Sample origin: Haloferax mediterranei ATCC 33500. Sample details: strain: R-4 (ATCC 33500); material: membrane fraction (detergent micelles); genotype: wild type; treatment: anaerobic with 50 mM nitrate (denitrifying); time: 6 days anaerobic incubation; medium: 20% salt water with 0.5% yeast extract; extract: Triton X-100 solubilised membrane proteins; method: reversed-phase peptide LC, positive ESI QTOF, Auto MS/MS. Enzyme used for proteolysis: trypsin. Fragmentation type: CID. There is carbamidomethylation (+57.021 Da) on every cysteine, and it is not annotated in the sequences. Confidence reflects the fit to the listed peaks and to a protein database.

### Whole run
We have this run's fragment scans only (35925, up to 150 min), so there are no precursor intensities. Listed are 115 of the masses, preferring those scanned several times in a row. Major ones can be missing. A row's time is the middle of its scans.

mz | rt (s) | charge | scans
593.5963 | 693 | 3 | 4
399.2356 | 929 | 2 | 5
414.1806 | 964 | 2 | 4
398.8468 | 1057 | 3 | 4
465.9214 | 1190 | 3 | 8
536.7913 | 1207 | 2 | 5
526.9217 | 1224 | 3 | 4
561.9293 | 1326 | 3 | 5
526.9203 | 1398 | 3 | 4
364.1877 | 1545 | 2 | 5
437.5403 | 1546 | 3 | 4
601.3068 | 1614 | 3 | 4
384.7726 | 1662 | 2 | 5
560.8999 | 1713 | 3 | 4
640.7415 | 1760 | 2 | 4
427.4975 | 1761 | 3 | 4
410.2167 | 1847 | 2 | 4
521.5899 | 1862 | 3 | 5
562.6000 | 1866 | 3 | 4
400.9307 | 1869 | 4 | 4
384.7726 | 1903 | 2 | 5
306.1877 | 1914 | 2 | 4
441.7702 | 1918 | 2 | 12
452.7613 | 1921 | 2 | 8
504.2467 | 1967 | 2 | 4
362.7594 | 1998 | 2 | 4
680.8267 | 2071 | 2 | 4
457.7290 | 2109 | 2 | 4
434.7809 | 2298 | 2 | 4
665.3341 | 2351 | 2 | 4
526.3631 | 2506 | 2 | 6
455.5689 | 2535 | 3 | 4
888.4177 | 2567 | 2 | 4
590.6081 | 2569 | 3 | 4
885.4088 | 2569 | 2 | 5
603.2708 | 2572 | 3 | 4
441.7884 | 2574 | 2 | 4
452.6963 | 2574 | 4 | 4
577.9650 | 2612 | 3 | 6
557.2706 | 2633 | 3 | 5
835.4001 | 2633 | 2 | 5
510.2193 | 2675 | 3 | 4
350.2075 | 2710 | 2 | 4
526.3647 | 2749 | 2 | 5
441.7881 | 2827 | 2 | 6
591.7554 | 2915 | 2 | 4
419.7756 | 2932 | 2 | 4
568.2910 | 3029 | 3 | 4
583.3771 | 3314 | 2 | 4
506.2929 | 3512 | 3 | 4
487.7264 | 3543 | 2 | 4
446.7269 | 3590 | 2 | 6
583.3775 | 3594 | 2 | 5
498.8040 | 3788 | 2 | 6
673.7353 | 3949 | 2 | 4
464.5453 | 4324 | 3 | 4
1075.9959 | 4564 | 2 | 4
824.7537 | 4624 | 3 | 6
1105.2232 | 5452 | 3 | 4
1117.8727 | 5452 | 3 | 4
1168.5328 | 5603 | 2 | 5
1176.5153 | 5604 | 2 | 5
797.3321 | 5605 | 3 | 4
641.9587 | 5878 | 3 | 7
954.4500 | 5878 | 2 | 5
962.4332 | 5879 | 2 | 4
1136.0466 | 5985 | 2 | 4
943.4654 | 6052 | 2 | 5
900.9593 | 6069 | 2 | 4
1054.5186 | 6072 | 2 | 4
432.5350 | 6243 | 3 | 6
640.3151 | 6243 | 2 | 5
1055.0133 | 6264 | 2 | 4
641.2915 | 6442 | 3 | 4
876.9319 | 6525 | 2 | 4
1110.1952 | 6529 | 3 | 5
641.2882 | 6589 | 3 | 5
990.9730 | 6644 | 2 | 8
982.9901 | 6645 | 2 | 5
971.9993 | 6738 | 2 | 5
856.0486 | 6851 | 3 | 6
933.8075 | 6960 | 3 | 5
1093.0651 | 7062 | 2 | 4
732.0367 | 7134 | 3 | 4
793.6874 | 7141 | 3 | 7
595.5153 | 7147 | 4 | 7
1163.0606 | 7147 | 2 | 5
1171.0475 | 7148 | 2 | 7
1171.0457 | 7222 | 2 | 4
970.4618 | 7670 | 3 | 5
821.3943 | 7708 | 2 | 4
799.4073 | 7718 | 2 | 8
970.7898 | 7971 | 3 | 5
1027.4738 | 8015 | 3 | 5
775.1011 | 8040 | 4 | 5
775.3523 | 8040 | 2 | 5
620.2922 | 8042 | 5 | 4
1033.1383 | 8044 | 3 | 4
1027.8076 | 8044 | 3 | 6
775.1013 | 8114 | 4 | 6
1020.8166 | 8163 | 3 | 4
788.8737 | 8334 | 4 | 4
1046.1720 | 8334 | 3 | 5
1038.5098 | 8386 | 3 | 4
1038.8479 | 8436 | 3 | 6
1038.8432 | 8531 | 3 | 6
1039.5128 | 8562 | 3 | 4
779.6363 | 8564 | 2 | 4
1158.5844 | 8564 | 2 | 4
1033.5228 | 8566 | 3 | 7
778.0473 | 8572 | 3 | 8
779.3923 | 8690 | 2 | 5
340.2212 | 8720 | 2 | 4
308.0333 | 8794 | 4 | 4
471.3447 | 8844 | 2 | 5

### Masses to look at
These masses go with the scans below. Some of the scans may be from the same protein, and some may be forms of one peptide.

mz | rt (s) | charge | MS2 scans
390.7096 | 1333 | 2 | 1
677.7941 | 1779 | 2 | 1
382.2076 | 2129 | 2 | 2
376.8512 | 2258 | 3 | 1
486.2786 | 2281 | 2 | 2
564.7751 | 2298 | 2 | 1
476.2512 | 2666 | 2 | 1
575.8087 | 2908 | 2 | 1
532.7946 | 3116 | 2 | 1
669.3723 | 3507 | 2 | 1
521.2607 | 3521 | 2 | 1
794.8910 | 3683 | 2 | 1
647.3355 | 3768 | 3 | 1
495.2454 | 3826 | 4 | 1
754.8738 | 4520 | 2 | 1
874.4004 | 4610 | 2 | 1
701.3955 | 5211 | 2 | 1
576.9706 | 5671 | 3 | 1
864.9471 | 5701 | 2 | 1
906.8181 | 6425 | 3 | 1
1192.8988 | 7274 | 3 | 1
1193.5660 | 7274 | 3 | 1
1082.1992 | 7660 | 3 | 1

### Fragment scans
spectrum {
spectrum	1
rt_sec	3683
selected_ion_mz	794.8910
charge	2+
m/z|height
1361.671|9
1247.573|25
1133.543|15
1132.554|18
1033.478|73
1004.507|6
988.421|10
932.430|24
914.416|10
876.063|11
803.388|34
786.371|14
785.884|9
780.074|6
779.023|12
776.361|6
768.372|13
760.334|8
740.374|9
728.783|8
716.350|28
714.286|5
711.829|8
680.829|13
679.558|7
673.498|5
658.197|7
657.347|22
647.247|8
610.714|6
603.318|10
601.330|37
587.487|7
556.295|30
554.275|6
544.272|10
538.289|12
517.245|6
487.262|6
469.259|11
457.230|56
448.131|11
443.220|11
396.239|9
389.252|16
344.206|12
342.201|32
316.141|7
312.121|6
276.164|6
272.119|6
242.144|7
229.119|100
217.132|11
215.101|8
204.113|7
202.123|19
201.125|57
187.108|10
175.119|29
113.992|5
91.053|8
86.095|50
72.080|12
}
Best candidate: DIIDVTESDPDTIR [secure]
Protein: Leucine--tRNA ligase (leuS, I3R1P3)
Peak identities:
imm(V) 72.080
imm(L/I) 86.095
y1 175.119
internal DV-CO 187.108
a2 201.125
internal DV 215.101
b2 229.119
b3 342.201
y3 389.252
b4 457.230
y9(2+) 517.245
b5-H2O 538.289
b5 556.295
y5 601.330
b6 657.347
y12(2+) 680.829
y6 716.350
b7-H2O 768.372
precursor-H2O(2+) 785.884
precursor-NH3(2+) 786.371
y7 803.388
y8-H2O 914.416
y8 932.430
y9 1033.478
y10 1132.554
y11 1247.573

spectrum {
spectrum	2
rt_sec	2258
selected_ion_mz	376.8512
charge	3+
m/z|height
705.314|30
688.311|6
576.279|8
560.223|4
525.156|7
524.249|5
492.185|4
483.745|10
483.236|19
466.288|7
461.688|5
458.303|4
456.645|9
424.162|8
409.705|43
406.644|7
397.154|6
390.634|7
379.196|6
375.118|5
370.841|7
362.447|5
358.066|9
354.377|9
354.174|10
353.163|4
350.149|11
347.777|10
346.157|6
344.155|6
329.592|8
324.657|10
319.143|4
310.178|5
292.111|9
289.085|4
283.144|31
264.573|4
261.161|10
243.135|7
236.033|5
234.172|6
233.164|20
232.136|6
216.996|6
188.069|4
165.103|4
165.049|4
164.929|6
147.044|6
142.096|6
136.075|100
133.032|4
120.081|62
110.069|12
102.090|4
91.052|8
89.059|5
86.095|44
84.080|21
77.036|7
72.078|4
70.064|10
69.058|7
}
Best candidate: YFIEEHYK [probable]
Protein: Leucine--tRNA ligase (leuS, I3R1P3)
Peak identities:
imm(K-NH3) 84.080
imm(L/I) 86.095
imm(H) 110.069
imm(F) 120.081
imm(Y) 136.075
internal FI-CO 233.164
internal IE 243.135
internal FI 261.161
a2 283.144
y2 310.178
y5-H2O(2+) 344.155
y5(2+) 353.163
precursor-H2O(3+) 370.841
y6(2+) 409.705
y7(2+) 483.236
y4 576.279
y5 705.314

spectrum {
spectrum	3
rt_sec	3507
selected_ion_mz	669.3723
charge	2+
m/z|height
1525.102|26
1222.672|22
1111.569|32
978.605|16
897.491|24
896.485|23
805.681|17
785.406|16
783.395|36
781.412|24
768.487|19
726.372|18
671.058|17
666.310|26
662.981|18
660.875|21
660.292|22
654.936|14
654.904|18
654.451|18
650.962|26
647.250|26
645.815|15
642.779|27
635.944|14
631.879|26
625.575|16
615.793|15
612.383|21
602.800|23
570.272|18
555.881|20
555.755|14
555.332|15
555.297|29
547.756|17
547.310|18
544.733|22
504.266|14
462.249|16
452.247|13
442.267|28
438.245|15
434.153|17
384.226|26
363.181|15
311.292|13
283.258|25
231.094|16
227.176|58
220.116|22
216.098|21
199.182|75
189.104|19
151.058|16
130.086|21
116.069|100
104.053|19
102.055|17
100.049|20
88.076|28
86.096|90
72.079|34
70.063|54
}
Best candidate: LLSQIGRPIDEP [secure]
Protein: S-adenosylmethionine synthase (mat, I3R5D5)
Peak identities:
imm(P) 70.063
imm(L/I) 86.096
imm(E) 102.055
y1 116.069
a2 199.182
internal SQ 216.098
b2 227.176
b4 442.267
y9-NH3(2+) 504.266
y5 570.272
b6 612.383
precursor-NH3(2+) 660.875
y6 726.372
b7 768.487
y7 783.395
y8 896.485
y8 isotope 897.491
b9 978.605
y10 1111.569
b11 1222.672

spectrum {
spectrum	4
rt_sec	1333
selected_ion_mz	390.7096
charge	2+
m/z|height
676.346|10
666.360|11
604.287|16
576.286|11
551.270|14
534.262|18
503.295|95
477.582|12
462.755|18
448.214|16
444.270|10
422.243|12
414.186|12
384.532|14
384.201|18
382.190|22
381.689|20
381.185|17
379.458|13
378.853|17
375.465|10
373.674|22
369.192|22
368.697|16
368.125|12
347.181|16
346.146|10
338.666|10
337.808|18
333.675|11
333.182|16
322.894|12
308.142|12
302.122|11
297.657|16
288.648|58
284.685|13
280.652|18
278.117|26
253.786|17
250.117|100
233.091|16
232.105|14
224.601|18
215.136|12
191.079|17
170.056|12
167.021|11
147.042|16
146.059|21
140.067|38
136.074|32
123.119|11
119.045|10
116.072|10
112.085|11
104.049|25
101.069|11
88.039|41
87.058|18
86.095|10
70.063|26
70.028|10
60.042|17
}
Best candidate: NYGLGTR [favoured]
Protein: Leucine--tRNA ligase (leuS, I3R1P3), if the peptide is right
Peak identities:
imm(L/I) 86.095
imm(Y) 136.074
a2 250.117
b2 278.117
y3 333.182
precursor-NH3(2+) 382.190
b4 448.214
y5 503.295
y6 666.360

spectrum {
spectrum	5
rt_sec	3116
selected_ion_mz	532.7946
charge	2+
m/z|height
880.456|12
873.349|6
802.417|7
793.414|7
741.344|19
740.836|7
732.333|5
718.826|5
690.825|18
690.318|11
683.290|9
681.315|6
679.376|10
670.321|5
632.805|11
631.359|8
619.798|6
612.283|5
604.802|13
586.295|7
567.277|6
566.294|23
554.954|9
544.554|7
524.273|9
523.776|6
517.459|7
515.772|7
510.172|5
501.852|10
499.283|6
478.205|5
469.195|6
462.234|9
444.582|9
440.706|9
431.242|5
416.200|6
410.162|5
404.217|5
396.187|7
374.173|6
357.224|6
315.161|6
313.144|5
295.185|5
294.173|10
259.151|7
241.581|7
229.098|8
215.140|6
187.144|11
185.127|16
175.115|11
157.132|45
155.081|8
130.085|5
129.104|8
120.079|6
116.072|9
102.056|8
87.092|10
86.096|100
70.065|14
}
Best candidate: ALSNLYLDR [secure]
Protein: S-adenosylmethionine synthase (mat, I3R5D5)
Peak identities:
imm(L/I) 86.096
a2 157.132
y1 175.115
b2 185.127
b5 499.283
precursor-H2O(2+) 523.776
precursor-NH3(2+) 524.273
y4 566.294
y5 679.376
y6 793.414
y7 880.456

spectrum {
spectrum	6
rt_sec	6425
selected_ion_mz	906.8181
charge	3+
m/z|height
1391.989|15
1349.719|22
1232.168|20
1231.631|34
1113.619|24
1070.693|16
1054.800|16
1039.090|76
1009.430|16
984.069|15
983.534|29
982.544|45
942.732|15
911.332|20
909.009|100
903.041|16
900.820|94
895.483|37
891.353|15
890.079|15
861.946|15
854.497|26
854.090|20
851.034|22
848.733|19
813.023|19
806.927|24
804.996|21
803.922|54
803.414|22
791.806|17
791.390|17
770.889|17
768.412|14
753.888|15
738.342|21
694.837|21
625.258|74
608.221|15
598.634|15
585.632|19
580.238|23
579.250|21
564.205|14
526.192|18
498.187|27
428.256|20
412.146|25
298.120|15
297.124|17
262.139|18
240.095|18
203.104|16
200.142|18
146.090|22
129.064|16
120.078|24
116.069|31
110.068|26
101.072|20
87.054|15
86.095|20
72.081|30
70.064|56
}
Best candidate: QQGDNVLFPIAWHVTGTPIIGAVER [probable]
Protein: Leucine--tRNA ligase (leuS, I3R1P3)
Peak identities:
imm(P) 70.064
imm(V) 72.081
imm(L/I) 86.095
imm(N) 87.054
a1 101.072
imm(H) 110.068
imm(F) 120.078
internal GA 129.064
b2-NH3 240.095
b3-NH3 297.124
b4-NH3 412.146
b5-NH3 526.192
b6-NH3 625.258
b7-NH3 738.342
b13(2+) 753.888
y14(2+) 768.412
b14(2+) 803.414
y8 854.497
precursor-H2O(3+) 900.820
y17(2+) 909.009
y18(2+) 982.544
y19(2+) 1039.090
y11 1113.619

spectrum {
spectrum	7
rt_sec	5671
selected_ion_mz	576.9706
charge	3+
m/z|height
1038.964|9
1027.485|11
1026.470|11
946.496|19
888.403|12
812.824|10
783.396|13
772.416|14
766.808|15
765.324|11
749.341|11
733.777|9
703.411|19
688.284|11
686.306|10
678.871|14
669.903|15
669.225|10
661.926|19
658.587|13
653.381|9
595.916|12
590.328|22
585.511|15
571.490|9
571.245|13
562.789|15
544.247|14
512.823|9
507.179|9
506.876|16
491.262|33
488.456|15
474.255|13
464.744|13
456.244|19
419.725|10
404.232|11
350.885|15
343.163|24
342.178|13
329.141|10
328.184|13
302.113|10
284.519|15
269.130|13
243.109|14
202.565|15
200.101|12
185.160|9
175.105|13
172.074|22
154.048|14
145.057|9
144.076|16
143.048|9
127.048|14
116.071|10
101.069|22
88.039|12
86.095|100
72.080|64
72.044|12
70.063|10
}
Best candidate: GNAVNDLVQDLVSQTR [secure]
Protein: Leucine--tRNA ligase (leuS, I3R1P3)
Peak identities:
imm(V) 72.080
imm(L/I) 86.095
imm(D) 88.039
a2 144.076
b2 172.074
b3 243.109
b4 342.178
internal NDL 343.163
y3 404.232
internal DLVQ 456.244
y8-H2O(2+) 464.744
y4 491.262
b6 571.245
y5 590.328
y6 703.411
b8 783.396
y8 946.496
b10 1026.470

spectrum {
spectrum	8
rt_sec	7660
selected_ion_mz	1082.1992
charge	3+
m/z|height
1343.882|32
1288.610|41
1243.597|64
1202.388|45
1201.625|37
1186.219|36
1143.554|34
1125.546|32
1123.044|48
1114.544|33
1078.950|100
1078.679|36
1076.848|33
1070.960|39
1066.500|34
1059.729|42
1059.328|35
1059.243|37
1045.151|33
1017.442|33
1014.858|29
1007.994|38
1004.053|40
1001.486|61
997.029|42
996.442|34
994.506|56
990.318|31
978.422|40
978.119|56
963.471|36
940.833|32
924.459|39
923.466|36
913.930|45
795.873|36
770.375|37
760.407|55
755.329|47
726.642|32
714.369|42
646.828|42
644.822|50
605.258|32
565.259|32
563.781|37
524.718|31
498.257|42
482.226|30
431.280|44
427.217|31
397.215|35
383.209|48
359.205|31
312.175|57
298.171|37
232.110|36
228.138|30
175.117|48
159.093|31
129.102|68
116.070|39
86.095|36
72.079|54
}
Best candidate: LPWDDQFVIEPLSDSTIYMAYYTIAHR [secure]
Protein: Leucine--tRNA ligase (leuS, I3R1P3)
Peak identities:
imm(V) 72.079
imm(L/I) 86.095
imm(W) 159.093
y1 175.117
y2 312.175
y3 383.209
b3 397.215
internal EPLS 427.217
b6 755.329
y6 760.407
y7 923.466
y8 994.506
b8 1001.486
b9 1114.544
y9 1125.546
b10 1243.597
y10 1288.610

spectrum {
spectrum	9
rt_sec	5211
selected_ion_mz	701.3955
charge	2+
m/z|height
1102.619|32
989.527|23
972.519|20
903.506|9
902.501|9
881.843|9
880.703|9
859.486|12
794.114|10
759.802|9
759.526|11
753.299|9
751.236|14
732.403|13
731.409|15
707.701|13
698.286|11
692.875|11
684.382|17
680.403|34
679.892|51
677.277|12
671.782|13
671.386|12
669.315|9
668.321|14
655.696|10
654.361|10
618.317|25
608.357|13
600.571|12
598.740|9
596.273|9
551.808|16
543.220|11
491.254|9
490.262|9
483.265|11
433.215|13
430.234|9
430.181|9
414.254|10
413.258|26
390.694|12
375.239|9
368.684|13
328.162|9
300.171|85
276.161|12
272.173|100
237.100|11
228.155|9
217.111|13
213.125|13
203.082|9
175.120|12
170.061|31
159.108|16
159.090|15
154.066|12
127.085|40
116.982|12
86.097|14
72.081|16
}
Best candidate: WLLSK(carb)LQDTVR [probable]
Protein: Leucine--tRNA ligase (leuS, I3R1P3)
Peak identities:
imm(V) 72.081
imm(L/I) 86.097
imm(W) 159.090
y1 175.120
a2 272.173
b2 300.171
y3 375.239
b3 413.258
y4 490.262
y9(2+) 551.808
y10(2+) 608.357
y5 618.317
b5-NH3 654.361
b5 671.386
precursor-NH3(2+) 692.875
y6 731.409
y7 902.501
y7 isotope 903.506
y8-NH3 972.519
y8 989.527
y9 1102.619

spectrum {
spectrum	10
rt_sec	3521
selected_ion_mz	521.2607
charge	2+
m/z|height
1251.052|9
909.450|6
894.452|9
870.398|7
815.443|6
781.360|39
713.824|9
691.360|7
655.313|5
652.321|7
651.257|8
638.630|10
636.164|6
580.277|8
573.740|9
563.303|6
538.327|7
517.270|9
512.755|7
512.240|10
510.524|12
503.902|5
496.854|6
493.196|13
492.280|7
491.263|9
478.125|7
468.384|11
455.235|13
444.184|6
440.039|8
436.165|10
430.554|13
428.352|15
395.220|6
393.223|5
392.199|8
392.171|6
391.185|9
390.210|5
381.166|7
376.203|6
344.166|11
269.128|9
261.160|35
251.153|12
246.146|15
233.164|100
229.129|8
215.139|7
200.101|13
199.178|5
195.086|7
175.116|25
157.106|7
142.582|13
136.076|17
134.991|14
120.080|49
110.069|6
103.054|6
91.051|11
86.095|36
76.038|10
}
Best candidate: FIEWQYR [probable]
Protein: Leucine--tRNA ligase (leuS, I3R1P3)
Peak identities:
imm(L/I) 86.095
imm(F) 120.080
imm(Y) 136.076
y1 175.116
a2 233.164
b2 261.160
b3 390.210
y5(2+) 391.185
precursor-NH3(2+) 512.755
y4 652.321
y5 781.360
y6 894.452

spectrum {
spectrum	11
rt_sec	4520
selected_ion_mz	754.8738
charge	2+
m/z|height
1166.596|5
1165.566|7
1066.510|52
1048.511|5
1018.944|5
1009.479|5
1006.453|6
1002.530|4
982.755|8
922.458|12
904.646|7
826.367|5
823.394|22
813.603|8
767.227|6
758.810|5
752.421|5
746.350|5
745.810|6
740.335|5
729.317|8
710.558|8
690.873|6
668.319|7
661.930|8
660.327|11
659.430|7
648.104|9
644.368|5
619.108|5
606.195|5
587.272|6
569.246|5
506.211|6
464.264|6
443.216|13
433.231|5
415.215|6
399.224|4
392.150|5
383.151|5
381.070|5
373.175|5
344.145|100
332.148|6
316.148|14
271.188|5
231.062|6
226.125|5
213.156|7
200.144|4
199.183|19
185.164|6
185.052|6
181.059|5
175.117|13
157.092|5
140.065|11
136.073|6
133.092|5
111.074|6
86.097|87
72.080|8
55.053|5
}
Best candidate: DDLVGSVYDQLER [probable]
Protein: Leucine--tRNA ligase (leuS, I3R1P3)
Peak identities:
imm(V) 72.080
imm(L/I) 86.097
imm(Y) 136.073
y1 175.117
b2 231.062
a3 316.148
b3 344.145
a4 415.215
b4 443.216
b6-H2O 569.246
b6 587.272
y5 660.327
b7-H2O 668.319
precursor-NH3(2+) 746.350
y6 823.394
y7 922.458
y8 1009.479
y9-H2O 1048.511
y9 1066.510
y10 1165.566

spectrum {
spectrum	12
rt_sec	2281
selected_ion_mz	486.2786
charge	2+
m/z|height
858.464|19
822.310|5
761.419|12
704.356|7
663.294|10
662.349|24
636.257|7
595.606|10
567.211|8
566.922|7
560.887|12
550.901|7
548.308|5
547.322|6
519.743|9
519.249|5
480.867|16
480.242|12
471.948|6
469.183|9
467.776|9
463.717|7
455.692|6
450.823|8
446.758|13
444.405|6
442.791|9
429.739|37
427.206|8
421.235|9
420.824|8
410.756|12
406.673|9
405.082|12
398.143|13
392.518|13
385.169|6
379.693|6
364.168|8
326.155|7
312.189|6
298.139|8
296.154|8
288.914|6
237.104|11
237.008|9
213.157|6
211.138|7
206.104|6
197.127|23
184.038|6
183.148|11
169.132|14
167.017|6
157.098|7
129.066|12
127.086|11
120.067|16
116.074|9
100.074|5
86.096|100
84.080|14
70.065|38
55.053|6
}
Best candidate: IPVDSTALR [favoured]
Protein: S-adenosylmethionine synthase (mat, I3R5D5), if the peptide is right
Peak identities:
imm(P) 70.065
imm(L/I) 86.096
a2 183.148
y8(2+) 429.739
y5 547.322
y6 662.349
y7 761.419
y8 858.464

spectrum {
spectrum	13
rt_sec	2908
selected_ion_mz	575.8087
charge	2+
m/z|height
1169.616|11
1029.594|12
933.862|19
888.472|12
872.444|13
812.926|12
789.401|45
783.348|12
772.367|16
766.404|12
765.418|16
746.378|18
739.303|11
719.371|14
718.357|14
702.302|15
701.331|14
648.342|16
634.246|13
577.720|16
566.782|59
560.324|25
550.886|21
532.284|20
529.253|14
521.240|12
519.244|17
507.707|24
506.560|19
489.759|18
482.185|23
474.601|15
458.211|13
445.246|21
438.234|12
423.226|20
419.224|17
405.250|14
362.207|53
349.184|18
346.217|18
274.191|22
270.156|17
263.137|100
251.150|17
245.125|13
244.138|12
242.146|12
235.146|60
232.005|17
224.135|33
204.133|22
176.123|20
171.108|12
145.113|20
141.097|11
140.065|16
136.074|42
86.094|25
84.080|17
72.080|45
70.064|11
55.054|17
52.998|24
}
Best candidate: VYVAADWK(carb)R [probable]
Protein: Leucine--tRNA ligase (leuS, I3R1P3)
Peak identities:
imm(V) 72.080
imm(Y) 136.074
a2 235.146
b2-H2O 245.125
b2 263.137
y2 346.217
b3 362.207
y5-NH3 701.331
y5 718.357
y6-NH3 772.367
y6 789.401
y7 888.472

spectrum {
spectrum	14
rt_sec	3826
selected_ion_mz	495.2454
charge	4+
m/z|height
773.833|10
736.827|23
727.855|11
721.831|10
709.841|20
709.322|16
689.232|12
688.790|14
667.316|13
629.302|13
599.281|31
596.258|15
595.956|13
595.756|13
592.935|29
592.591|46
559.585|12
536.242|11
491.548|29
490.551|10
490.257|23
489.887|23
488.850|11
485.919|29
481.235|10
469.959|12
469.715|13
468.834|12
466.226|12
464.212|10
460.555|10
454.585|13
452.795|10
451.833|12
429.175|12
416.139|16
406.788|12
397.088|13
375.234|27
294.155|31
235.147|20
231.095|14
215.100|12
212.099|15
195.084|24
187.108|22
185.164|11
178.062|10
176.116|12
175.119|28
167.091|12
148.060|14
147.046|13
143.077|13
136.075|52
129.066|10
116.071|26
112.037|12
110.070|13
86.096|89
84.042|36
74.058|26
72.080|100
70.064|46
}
Best candidate: GHVVLPGEAIGEYGADTVR and a potassium ion in place of a proton (+37.956 Da), position not fixed by the fragments [outside chance]
Protein: Leucine--tRNA ligase (leuS, I3R1P3), if the peptide is right
Peak identities:
imm(P) 70.064
imm(V) 72.080
imm(L/I) 86.096
imm(H) 110.070
imm(Y) 136.075
a2 167.091
y1 175.119
b2 195.084
b3 294.155
y3 375.234
y4 490.257
b12(2+) 599.281
b14(2+) 709.322
y14(2+) 736.827

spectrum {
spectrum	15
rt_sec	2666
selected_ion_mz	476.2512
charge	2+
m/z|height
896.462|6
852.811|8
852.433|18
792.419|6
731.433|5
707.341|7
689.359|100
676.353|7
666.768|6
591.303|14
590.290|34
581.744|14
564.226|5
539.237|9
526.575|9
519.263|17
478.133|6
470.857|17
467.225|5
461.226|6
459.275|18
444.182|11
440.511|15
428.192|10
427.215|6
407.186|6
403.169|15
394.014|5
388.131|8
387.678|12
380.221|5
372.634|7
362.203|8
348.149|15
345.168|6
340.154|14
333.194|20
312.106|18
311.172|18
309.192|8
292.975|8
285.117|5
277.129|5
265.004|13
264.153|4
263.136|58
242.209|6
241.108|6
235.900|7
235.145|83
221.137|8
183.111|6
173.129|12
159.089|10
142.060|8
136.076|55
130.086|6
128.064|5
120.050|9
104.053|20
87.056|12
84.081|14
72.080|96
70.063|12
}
Against scan 13, this peptide measures about 199.12 Da lighter. Shared peaks include that scan's b2 and b3. Moved by the same mass: that scan's y6 to 590.290 (y5 here), y7 to 689.359 (y6 here).
Best candidate: VYVAADWK [secure]
Protein: Leucine--tRNA ligase (leuS, I3R1P3)
Peak identities:
imm(V) 72.080
imm(K-NH3) 84.081
y1-NH3 130.086
imm(Y) 136.076
imm(W) 159.089
a2 235.145
b2 263.136
y2 333.194
b3 362.203
y4 519.263
y5 590.290
y6 689.359
y7 852.433

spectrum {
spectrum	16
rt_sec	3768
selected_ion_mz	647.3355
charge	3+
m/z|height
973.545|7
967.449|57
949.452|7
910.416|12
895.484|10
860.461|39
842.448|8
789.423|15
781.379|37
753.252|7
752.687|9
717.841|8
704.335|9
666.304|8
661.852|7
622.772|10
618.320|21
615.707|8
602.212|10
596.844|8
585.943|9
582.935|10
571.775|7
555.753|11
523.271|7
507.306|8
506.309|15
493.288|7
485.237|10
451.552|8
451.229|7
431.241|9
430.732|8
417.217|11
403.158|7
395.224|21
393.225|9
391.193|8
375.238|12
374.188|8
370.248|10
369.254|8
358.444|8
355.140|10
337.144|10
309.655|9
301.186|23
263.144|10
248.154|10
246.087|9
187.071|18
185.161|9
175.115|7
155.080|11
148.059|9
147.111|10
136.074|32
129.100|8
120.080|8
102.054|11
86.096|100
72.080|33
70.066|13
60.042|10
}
Best candidate: GHVVLPGEAIGEYGADTVR [secure]
Protein: Leucine--tRNA ligase (leuS, I3R1P3)
Peak identities:
imm(P) 70.066
imm(V) 72.080
imm(L/I) 86.096
imm(E) 102.054
imm(Y) 136.074
internal PG 155.080
internal GE 187.071
y3 375.238
y7(2+) 391.193
b4 393.225
b8(2+) 395.224
b9(2+) 430.732
b5 506.309
y6 618.320
b13(2+) 661.852
y14(2+) 717.841
y7 781.379
b8 789.423
b9-H2O 842.448
b9 860.461
y8 910.416
y9-H2O 949.452
y9 967.449
b10 973.545

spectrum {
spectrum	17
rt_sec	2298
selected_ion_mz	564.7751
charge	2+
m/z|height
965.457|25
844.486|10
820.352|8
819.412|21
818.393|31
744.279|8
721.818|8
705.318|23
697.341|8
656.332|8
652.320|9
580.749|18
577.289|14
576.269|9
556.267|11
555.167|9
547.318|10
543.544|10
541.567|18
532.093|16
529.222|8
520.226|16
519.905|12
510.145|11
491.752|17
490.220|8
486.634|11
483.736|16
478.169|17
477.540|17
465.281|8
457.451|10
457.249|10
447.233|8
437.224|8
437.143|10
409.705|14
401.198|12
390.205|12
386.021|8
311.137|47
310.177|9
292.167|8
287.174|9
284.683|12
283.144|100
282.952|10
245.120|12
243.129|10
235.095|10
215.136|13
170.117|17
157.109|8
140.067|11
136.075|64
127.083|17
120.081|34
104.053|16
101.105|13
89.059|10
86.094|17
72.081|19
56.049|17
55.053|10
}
Same neutral mass as scan 2, in a different charge state. The peaks in common include scan 2's y2, y4, y5 and y6(2+).
Best candidate: YFIEEHYK [secure]
Protein: Leucine--tRNA ligase (leuS, I3R1P3)
Peak identities:
imm(L/I) 86.094
imm(K) 101.105
imm(F) 120.081
imm(Y) 136.075
a2 283.144
y2 310.177
b2 311.137
y6-NH3(2+) 401.198
y6(2+) 409.705
y3 447.233
precursor-NH3(2+) 556.267
y4 576.269
y5 705.318
y6 818.393
y7 965.457

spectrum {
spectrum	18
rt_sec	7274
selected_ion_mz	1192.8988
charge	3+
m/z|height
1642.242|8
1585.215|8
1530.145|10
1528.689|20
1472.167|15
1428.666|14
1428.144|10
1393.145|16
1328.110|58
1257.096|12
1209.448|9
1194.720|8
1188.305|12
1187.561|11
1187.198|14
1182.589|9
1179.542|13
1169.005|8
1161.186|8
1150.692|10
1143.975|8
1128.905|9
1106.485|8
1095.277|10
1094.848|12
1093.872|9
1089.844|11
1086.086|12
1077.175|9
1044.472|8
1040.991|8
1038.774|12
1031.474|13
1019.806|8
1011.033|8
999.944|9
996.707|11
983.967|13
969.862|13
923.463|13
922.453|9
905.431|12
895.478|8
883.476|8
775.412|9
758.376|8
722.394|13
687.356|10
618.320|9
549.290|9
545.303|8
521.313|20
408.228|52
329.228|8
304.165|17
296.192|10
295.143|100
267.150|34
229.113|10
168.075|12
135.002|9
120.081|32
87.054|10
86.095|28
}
Best candidate: FFLLNSAEPWQDYDWRDDLVGSVYDQLER [probable]
Protein: Leucine--tRNA ligase (leuS, I3R1P3)
Peak identities:
imm(L/I) 86.095
imm(N) 87.054
imm(F) 120.081
a2 267.150
b2 295.143
y2 304.165
b3 408.228
b4 521.313
y4 545.303
b5-NH3 618.320
b6 722.394
b7-H2O 775.412
b8-NH3 905.431
b8 922.453
y27(3+) 1094.848
precursor-NH3(3+) 1187.198
b22(2+) 1328.110
y23(2+) 1428.144
y25(2+) 1528.689
y26(2+) 1585.215

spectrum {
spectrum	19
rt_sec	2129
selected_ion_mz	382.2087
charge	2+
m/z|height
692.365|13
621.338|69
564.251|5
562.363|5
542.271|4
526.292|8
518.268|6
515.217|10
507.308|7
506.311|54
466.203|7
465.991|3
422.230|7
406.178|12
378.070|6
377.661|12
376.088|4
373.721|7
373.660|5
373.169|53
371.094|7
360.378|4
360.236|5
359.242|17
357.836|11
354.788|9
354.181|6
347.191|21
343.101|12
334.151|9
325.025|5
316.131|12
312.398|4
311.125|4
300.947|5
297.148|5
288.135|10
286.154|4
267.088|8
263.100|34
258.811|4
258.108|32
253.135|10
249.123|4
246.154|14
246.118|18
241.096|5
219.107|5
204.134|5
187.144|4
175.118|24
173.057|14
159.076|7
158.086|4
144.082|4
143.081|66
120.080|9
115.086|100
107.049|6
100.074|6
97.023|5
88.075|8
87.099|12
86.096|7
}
Best candidate: AADFLAR [secure]
Protein: Leucine--tRNA ligase (leuS, I3R1P3)
Peak identities:
imm(L/I) 86.096
a2 115.086
imm(F) 120.080
b2 143.081
y1 175.118
y2 246.154
b3 258.108
internal DF 263.100
y3 359.242
y4 506.311
b5 518.268
y5 621.338
y6 692.365

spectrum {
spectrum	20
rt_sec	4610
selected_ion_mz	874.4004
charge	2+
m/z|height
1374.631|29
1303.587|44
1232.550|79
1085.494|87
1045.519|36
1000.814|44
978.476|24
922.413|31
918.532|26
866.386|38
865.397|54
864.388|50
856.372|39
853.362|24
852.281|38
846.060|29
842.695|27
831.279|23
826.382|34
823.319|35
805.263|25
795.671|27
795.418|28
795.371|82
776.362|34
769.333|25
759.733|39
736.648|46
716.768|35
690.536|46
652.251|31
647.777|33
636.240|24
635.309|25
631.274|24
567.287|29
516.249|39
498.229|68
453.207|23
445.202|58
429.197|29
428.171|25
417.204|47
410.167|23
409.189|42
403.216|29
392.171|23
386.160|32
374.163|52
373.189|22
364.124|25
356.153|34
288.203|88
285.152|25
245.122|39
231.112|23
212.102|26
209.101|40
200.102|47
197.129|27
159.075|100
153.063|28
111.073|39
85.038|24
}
Best candidate: SASQAAFYNFEEDLR [secure]
Protein: Leucine--tRNA ligase (leuS, I3R1P3)
Peak identities:
b2 159.075
y2 288.203
b4-H2O 356.153
b4 374.163
b5-NH3 428.171
b5 445.202
y7-NH3(2+) 453.207
b6-H2O 498.229
b6 516.249
y13(2+) 795.371
b8 826.382
precursor-H2O(2+) 865.397
y7 922.413
y8 1085.494
y9 1232.550
y10 1303.587
y11 1374.631

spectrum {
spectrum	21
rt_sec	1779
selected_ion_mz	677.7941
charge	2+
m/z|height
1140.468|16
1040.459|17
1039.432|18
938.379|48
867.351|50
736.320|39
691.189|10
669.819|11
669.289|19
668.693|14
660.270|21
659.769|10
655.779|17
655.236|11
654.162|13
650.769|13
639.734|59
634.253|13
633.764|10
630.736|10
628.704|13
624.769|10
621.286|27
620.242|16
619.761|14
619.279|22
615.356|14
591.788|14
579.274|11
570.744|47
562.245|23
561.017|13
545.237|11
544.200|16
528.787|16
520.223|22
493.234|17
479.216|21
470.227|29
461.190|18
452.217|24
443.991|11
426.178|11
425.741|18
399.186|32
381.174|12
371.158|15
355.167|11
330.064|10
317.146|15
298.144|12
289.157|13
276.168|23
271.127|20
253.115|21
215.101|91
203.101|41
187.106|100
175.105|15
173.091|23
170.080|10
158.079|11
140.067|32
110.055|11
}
Best candidate: DVTTAMDESETR [secure]
Protein: Leucine--tRNA ligase (leuS, I3R1P3)
Peak identities:
internal TA 173.091
a2 187.106
internal TT 203.101
b2 215.101
y2 276.168
b3-H2O 298.144
b4-H2O 399.186
y8-NH3(2+) 461.190
b5-H2O 470.227
y9(2+) 520.223
y10(2+) 570.744
b6 619.279
y5 621.286
precursor-NH3(2+) 669.289
y6 736.320
y7 867.351
y8 938.379
y9 1039.432
y10 1140.468

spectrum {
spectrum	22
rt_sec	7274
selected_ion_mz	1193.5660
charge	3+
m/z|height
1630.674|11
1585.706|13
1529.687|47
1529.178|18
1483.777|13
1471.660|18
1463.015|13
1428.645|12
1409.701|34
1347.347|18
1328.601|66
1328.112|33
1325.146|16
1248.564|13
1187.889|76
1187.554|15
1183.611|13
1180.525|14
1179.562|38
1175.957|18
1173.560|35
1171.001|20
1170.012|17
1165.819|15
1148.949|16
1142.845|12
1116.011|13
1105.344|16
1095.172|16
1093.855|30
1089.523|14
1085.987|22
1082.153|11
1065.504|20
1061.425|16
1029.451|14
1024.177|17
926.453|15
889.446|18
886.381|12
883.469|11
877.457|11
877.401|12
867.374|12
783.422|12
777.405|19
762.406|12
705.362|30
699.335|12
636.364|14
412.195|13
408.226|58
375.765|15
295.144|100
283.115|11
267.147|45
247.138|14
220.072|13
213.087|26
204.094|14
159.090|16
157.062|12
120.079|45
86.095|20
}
Best candidate: FFLLNSAEPWQDYDWRDDLVGSVYDQ(deam)LER as its M+1 isotope [uncertain]
Protein: Leucine--tRNA ligase (leuS, I3R1P3), if the peptide is right
Peak identities:
imm(L/I) 86.095
imm(F) 120.079
imm(W) 159.090
a2 267.147
b2 295.144
b3 408.226
internal PWQ 412.195
b6-NH3 705.362
y15(2+) 926.453
y17(2+) 1065.504
y27(3+) 1095.172
precursor-NH3(3+) 1187.554
precursor-NH3(3+) isotope 1187.889
b22(2+) 1328.112
y21(2+) 1328.601
y23(2+) 1428.645
y25(2+) 1529.178
y25(2+) isotope 1529.687
y26(2+) 1585.706

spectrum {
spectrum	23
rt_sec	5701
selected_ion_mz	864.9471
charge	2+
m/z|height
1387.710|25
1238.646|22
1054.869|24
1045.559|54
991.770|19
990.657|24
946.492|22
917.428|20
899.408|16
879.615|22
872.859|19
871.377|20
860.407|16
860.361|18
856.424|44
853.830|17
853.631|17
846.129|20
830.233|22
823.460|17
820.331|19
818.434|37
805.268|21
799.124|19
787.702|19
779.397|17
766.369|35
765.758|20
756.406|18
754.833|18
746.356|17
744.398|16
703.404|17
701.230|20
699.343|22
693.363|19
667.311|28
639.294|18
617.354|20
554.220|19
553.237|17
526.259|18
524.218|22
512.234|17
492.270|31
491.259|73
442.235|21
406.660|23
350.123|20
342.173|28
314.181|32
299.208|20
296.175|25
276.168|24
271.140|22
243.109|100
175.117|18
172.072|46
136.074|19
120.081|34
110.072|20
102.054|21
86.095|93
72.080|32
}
The same neutral mass as scan 7, at another charge. Recurring here: scan 7's b2, b3, b4, y4, y6 and y8.
Best candidate: GNAVNDLVQDLVSQTR [secure]
Protein: Leucine--tRNA ligase (leuS, I3R1P3)
Peak identities:
imm(V) 72.080
imm(L/I) 86.095
b2 172.072
y1 175.117
b3 243.109
y2 276.168
a4 314.181
b4 342.173
y4 491.259
b6-H2O 553.237
b6-NH3 554.220
b7-NH3 667.311
y6 703.404
b8-NH3 766.369
y7 818.434
precursor-NH3(2+) 856.424
y8 946.492
y9 1045.559
b12 1238.646
y12 1387.710

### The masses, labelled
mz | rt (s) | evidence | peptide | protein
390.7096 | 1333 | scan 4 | NYGLGTR (uncertain) | leuS, if the peptide is right
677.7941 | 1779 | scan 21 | DVTTAMDESETR | leuS
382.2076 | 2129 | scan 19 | AADFLAR | leuS
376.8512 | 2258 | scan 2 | YFIEEHYK | leuS
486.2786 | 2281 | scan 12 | IPVDSTALR (uncertain) | mat, if the peptide is right
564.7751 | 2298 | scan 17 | YFIEEHYK | leuS
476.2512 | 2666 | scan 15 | VYVAADWK | leuS
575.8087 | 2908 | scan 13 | VYVAADWK(carb)R | leuS
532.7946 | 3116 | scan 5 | ALSNLYLDR | mat
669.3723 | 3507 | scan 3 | LLSQIGRPIDEP | mat
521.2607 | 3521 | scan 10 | FIEWQYR | leuS
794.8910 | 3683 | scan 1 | DIIDVTESDPDTIR | leuS
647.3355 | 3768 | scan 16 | GHVVLPGEAIGEYGADTVR | leuS
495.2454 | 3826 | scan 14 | GHVVLPGEAIGEYGADTVR, carrying a potassium ion in place of a proton (+37.956 Da) at an undetermined site (only a guess) | leuS, if the peptide is right
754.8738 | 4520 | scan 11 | DDLVGSVYDQLER | leuS
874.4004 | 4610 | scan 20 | SASQAAFYNFEEDLR | leuS
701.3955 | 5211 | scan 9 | WLLSK(carb)LQDTVR | leuS
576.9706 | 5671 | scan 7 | GNAVNDLVQDLVSQTR | leuS
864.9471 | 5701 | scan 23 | GNAVNDLVQDLVSQTR | leuS
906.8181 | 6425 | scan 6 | QQGDNVLFPIAWHVTGTPIIGAVER | leuS
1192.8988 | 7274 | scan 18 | FFLLNSAEPWQDYDWRDDLVGSVYDQLER | leuS
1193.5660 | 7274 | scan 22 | FFLLNSAEPWQDYDWRDDLVGSVYDQ(deam)LER as its M+1 isotope (only a guess) | leuS, if the peptide is right
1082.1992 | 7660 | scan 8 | LPWDDQFVIEPLSDSTIYMAYYTIAHR | leuS

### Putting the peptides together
- Scans 1, 2, 6, 7, 8, 9, 10, 11, 13, 15, 16, 17, 18, 19, 20, 21 and 23: 15 peptides of Leucine--tRNA ligase (leuS, I3R1P3). These scans cover residues 67-91, 126-133, 159-165, 514-540, 636-683, 709-746, 827-849, 879-894 and 916-922 of its 958 residues. Scans 4, 14 and 22 may belong here too.
- Scans 3 and 5: 2 peptides of S-adenosylmethionine synthase (mat, I3R5D5). These scans cover residues 46-54 and 343-354 of its 402 residues. Scan 12 may belong here too.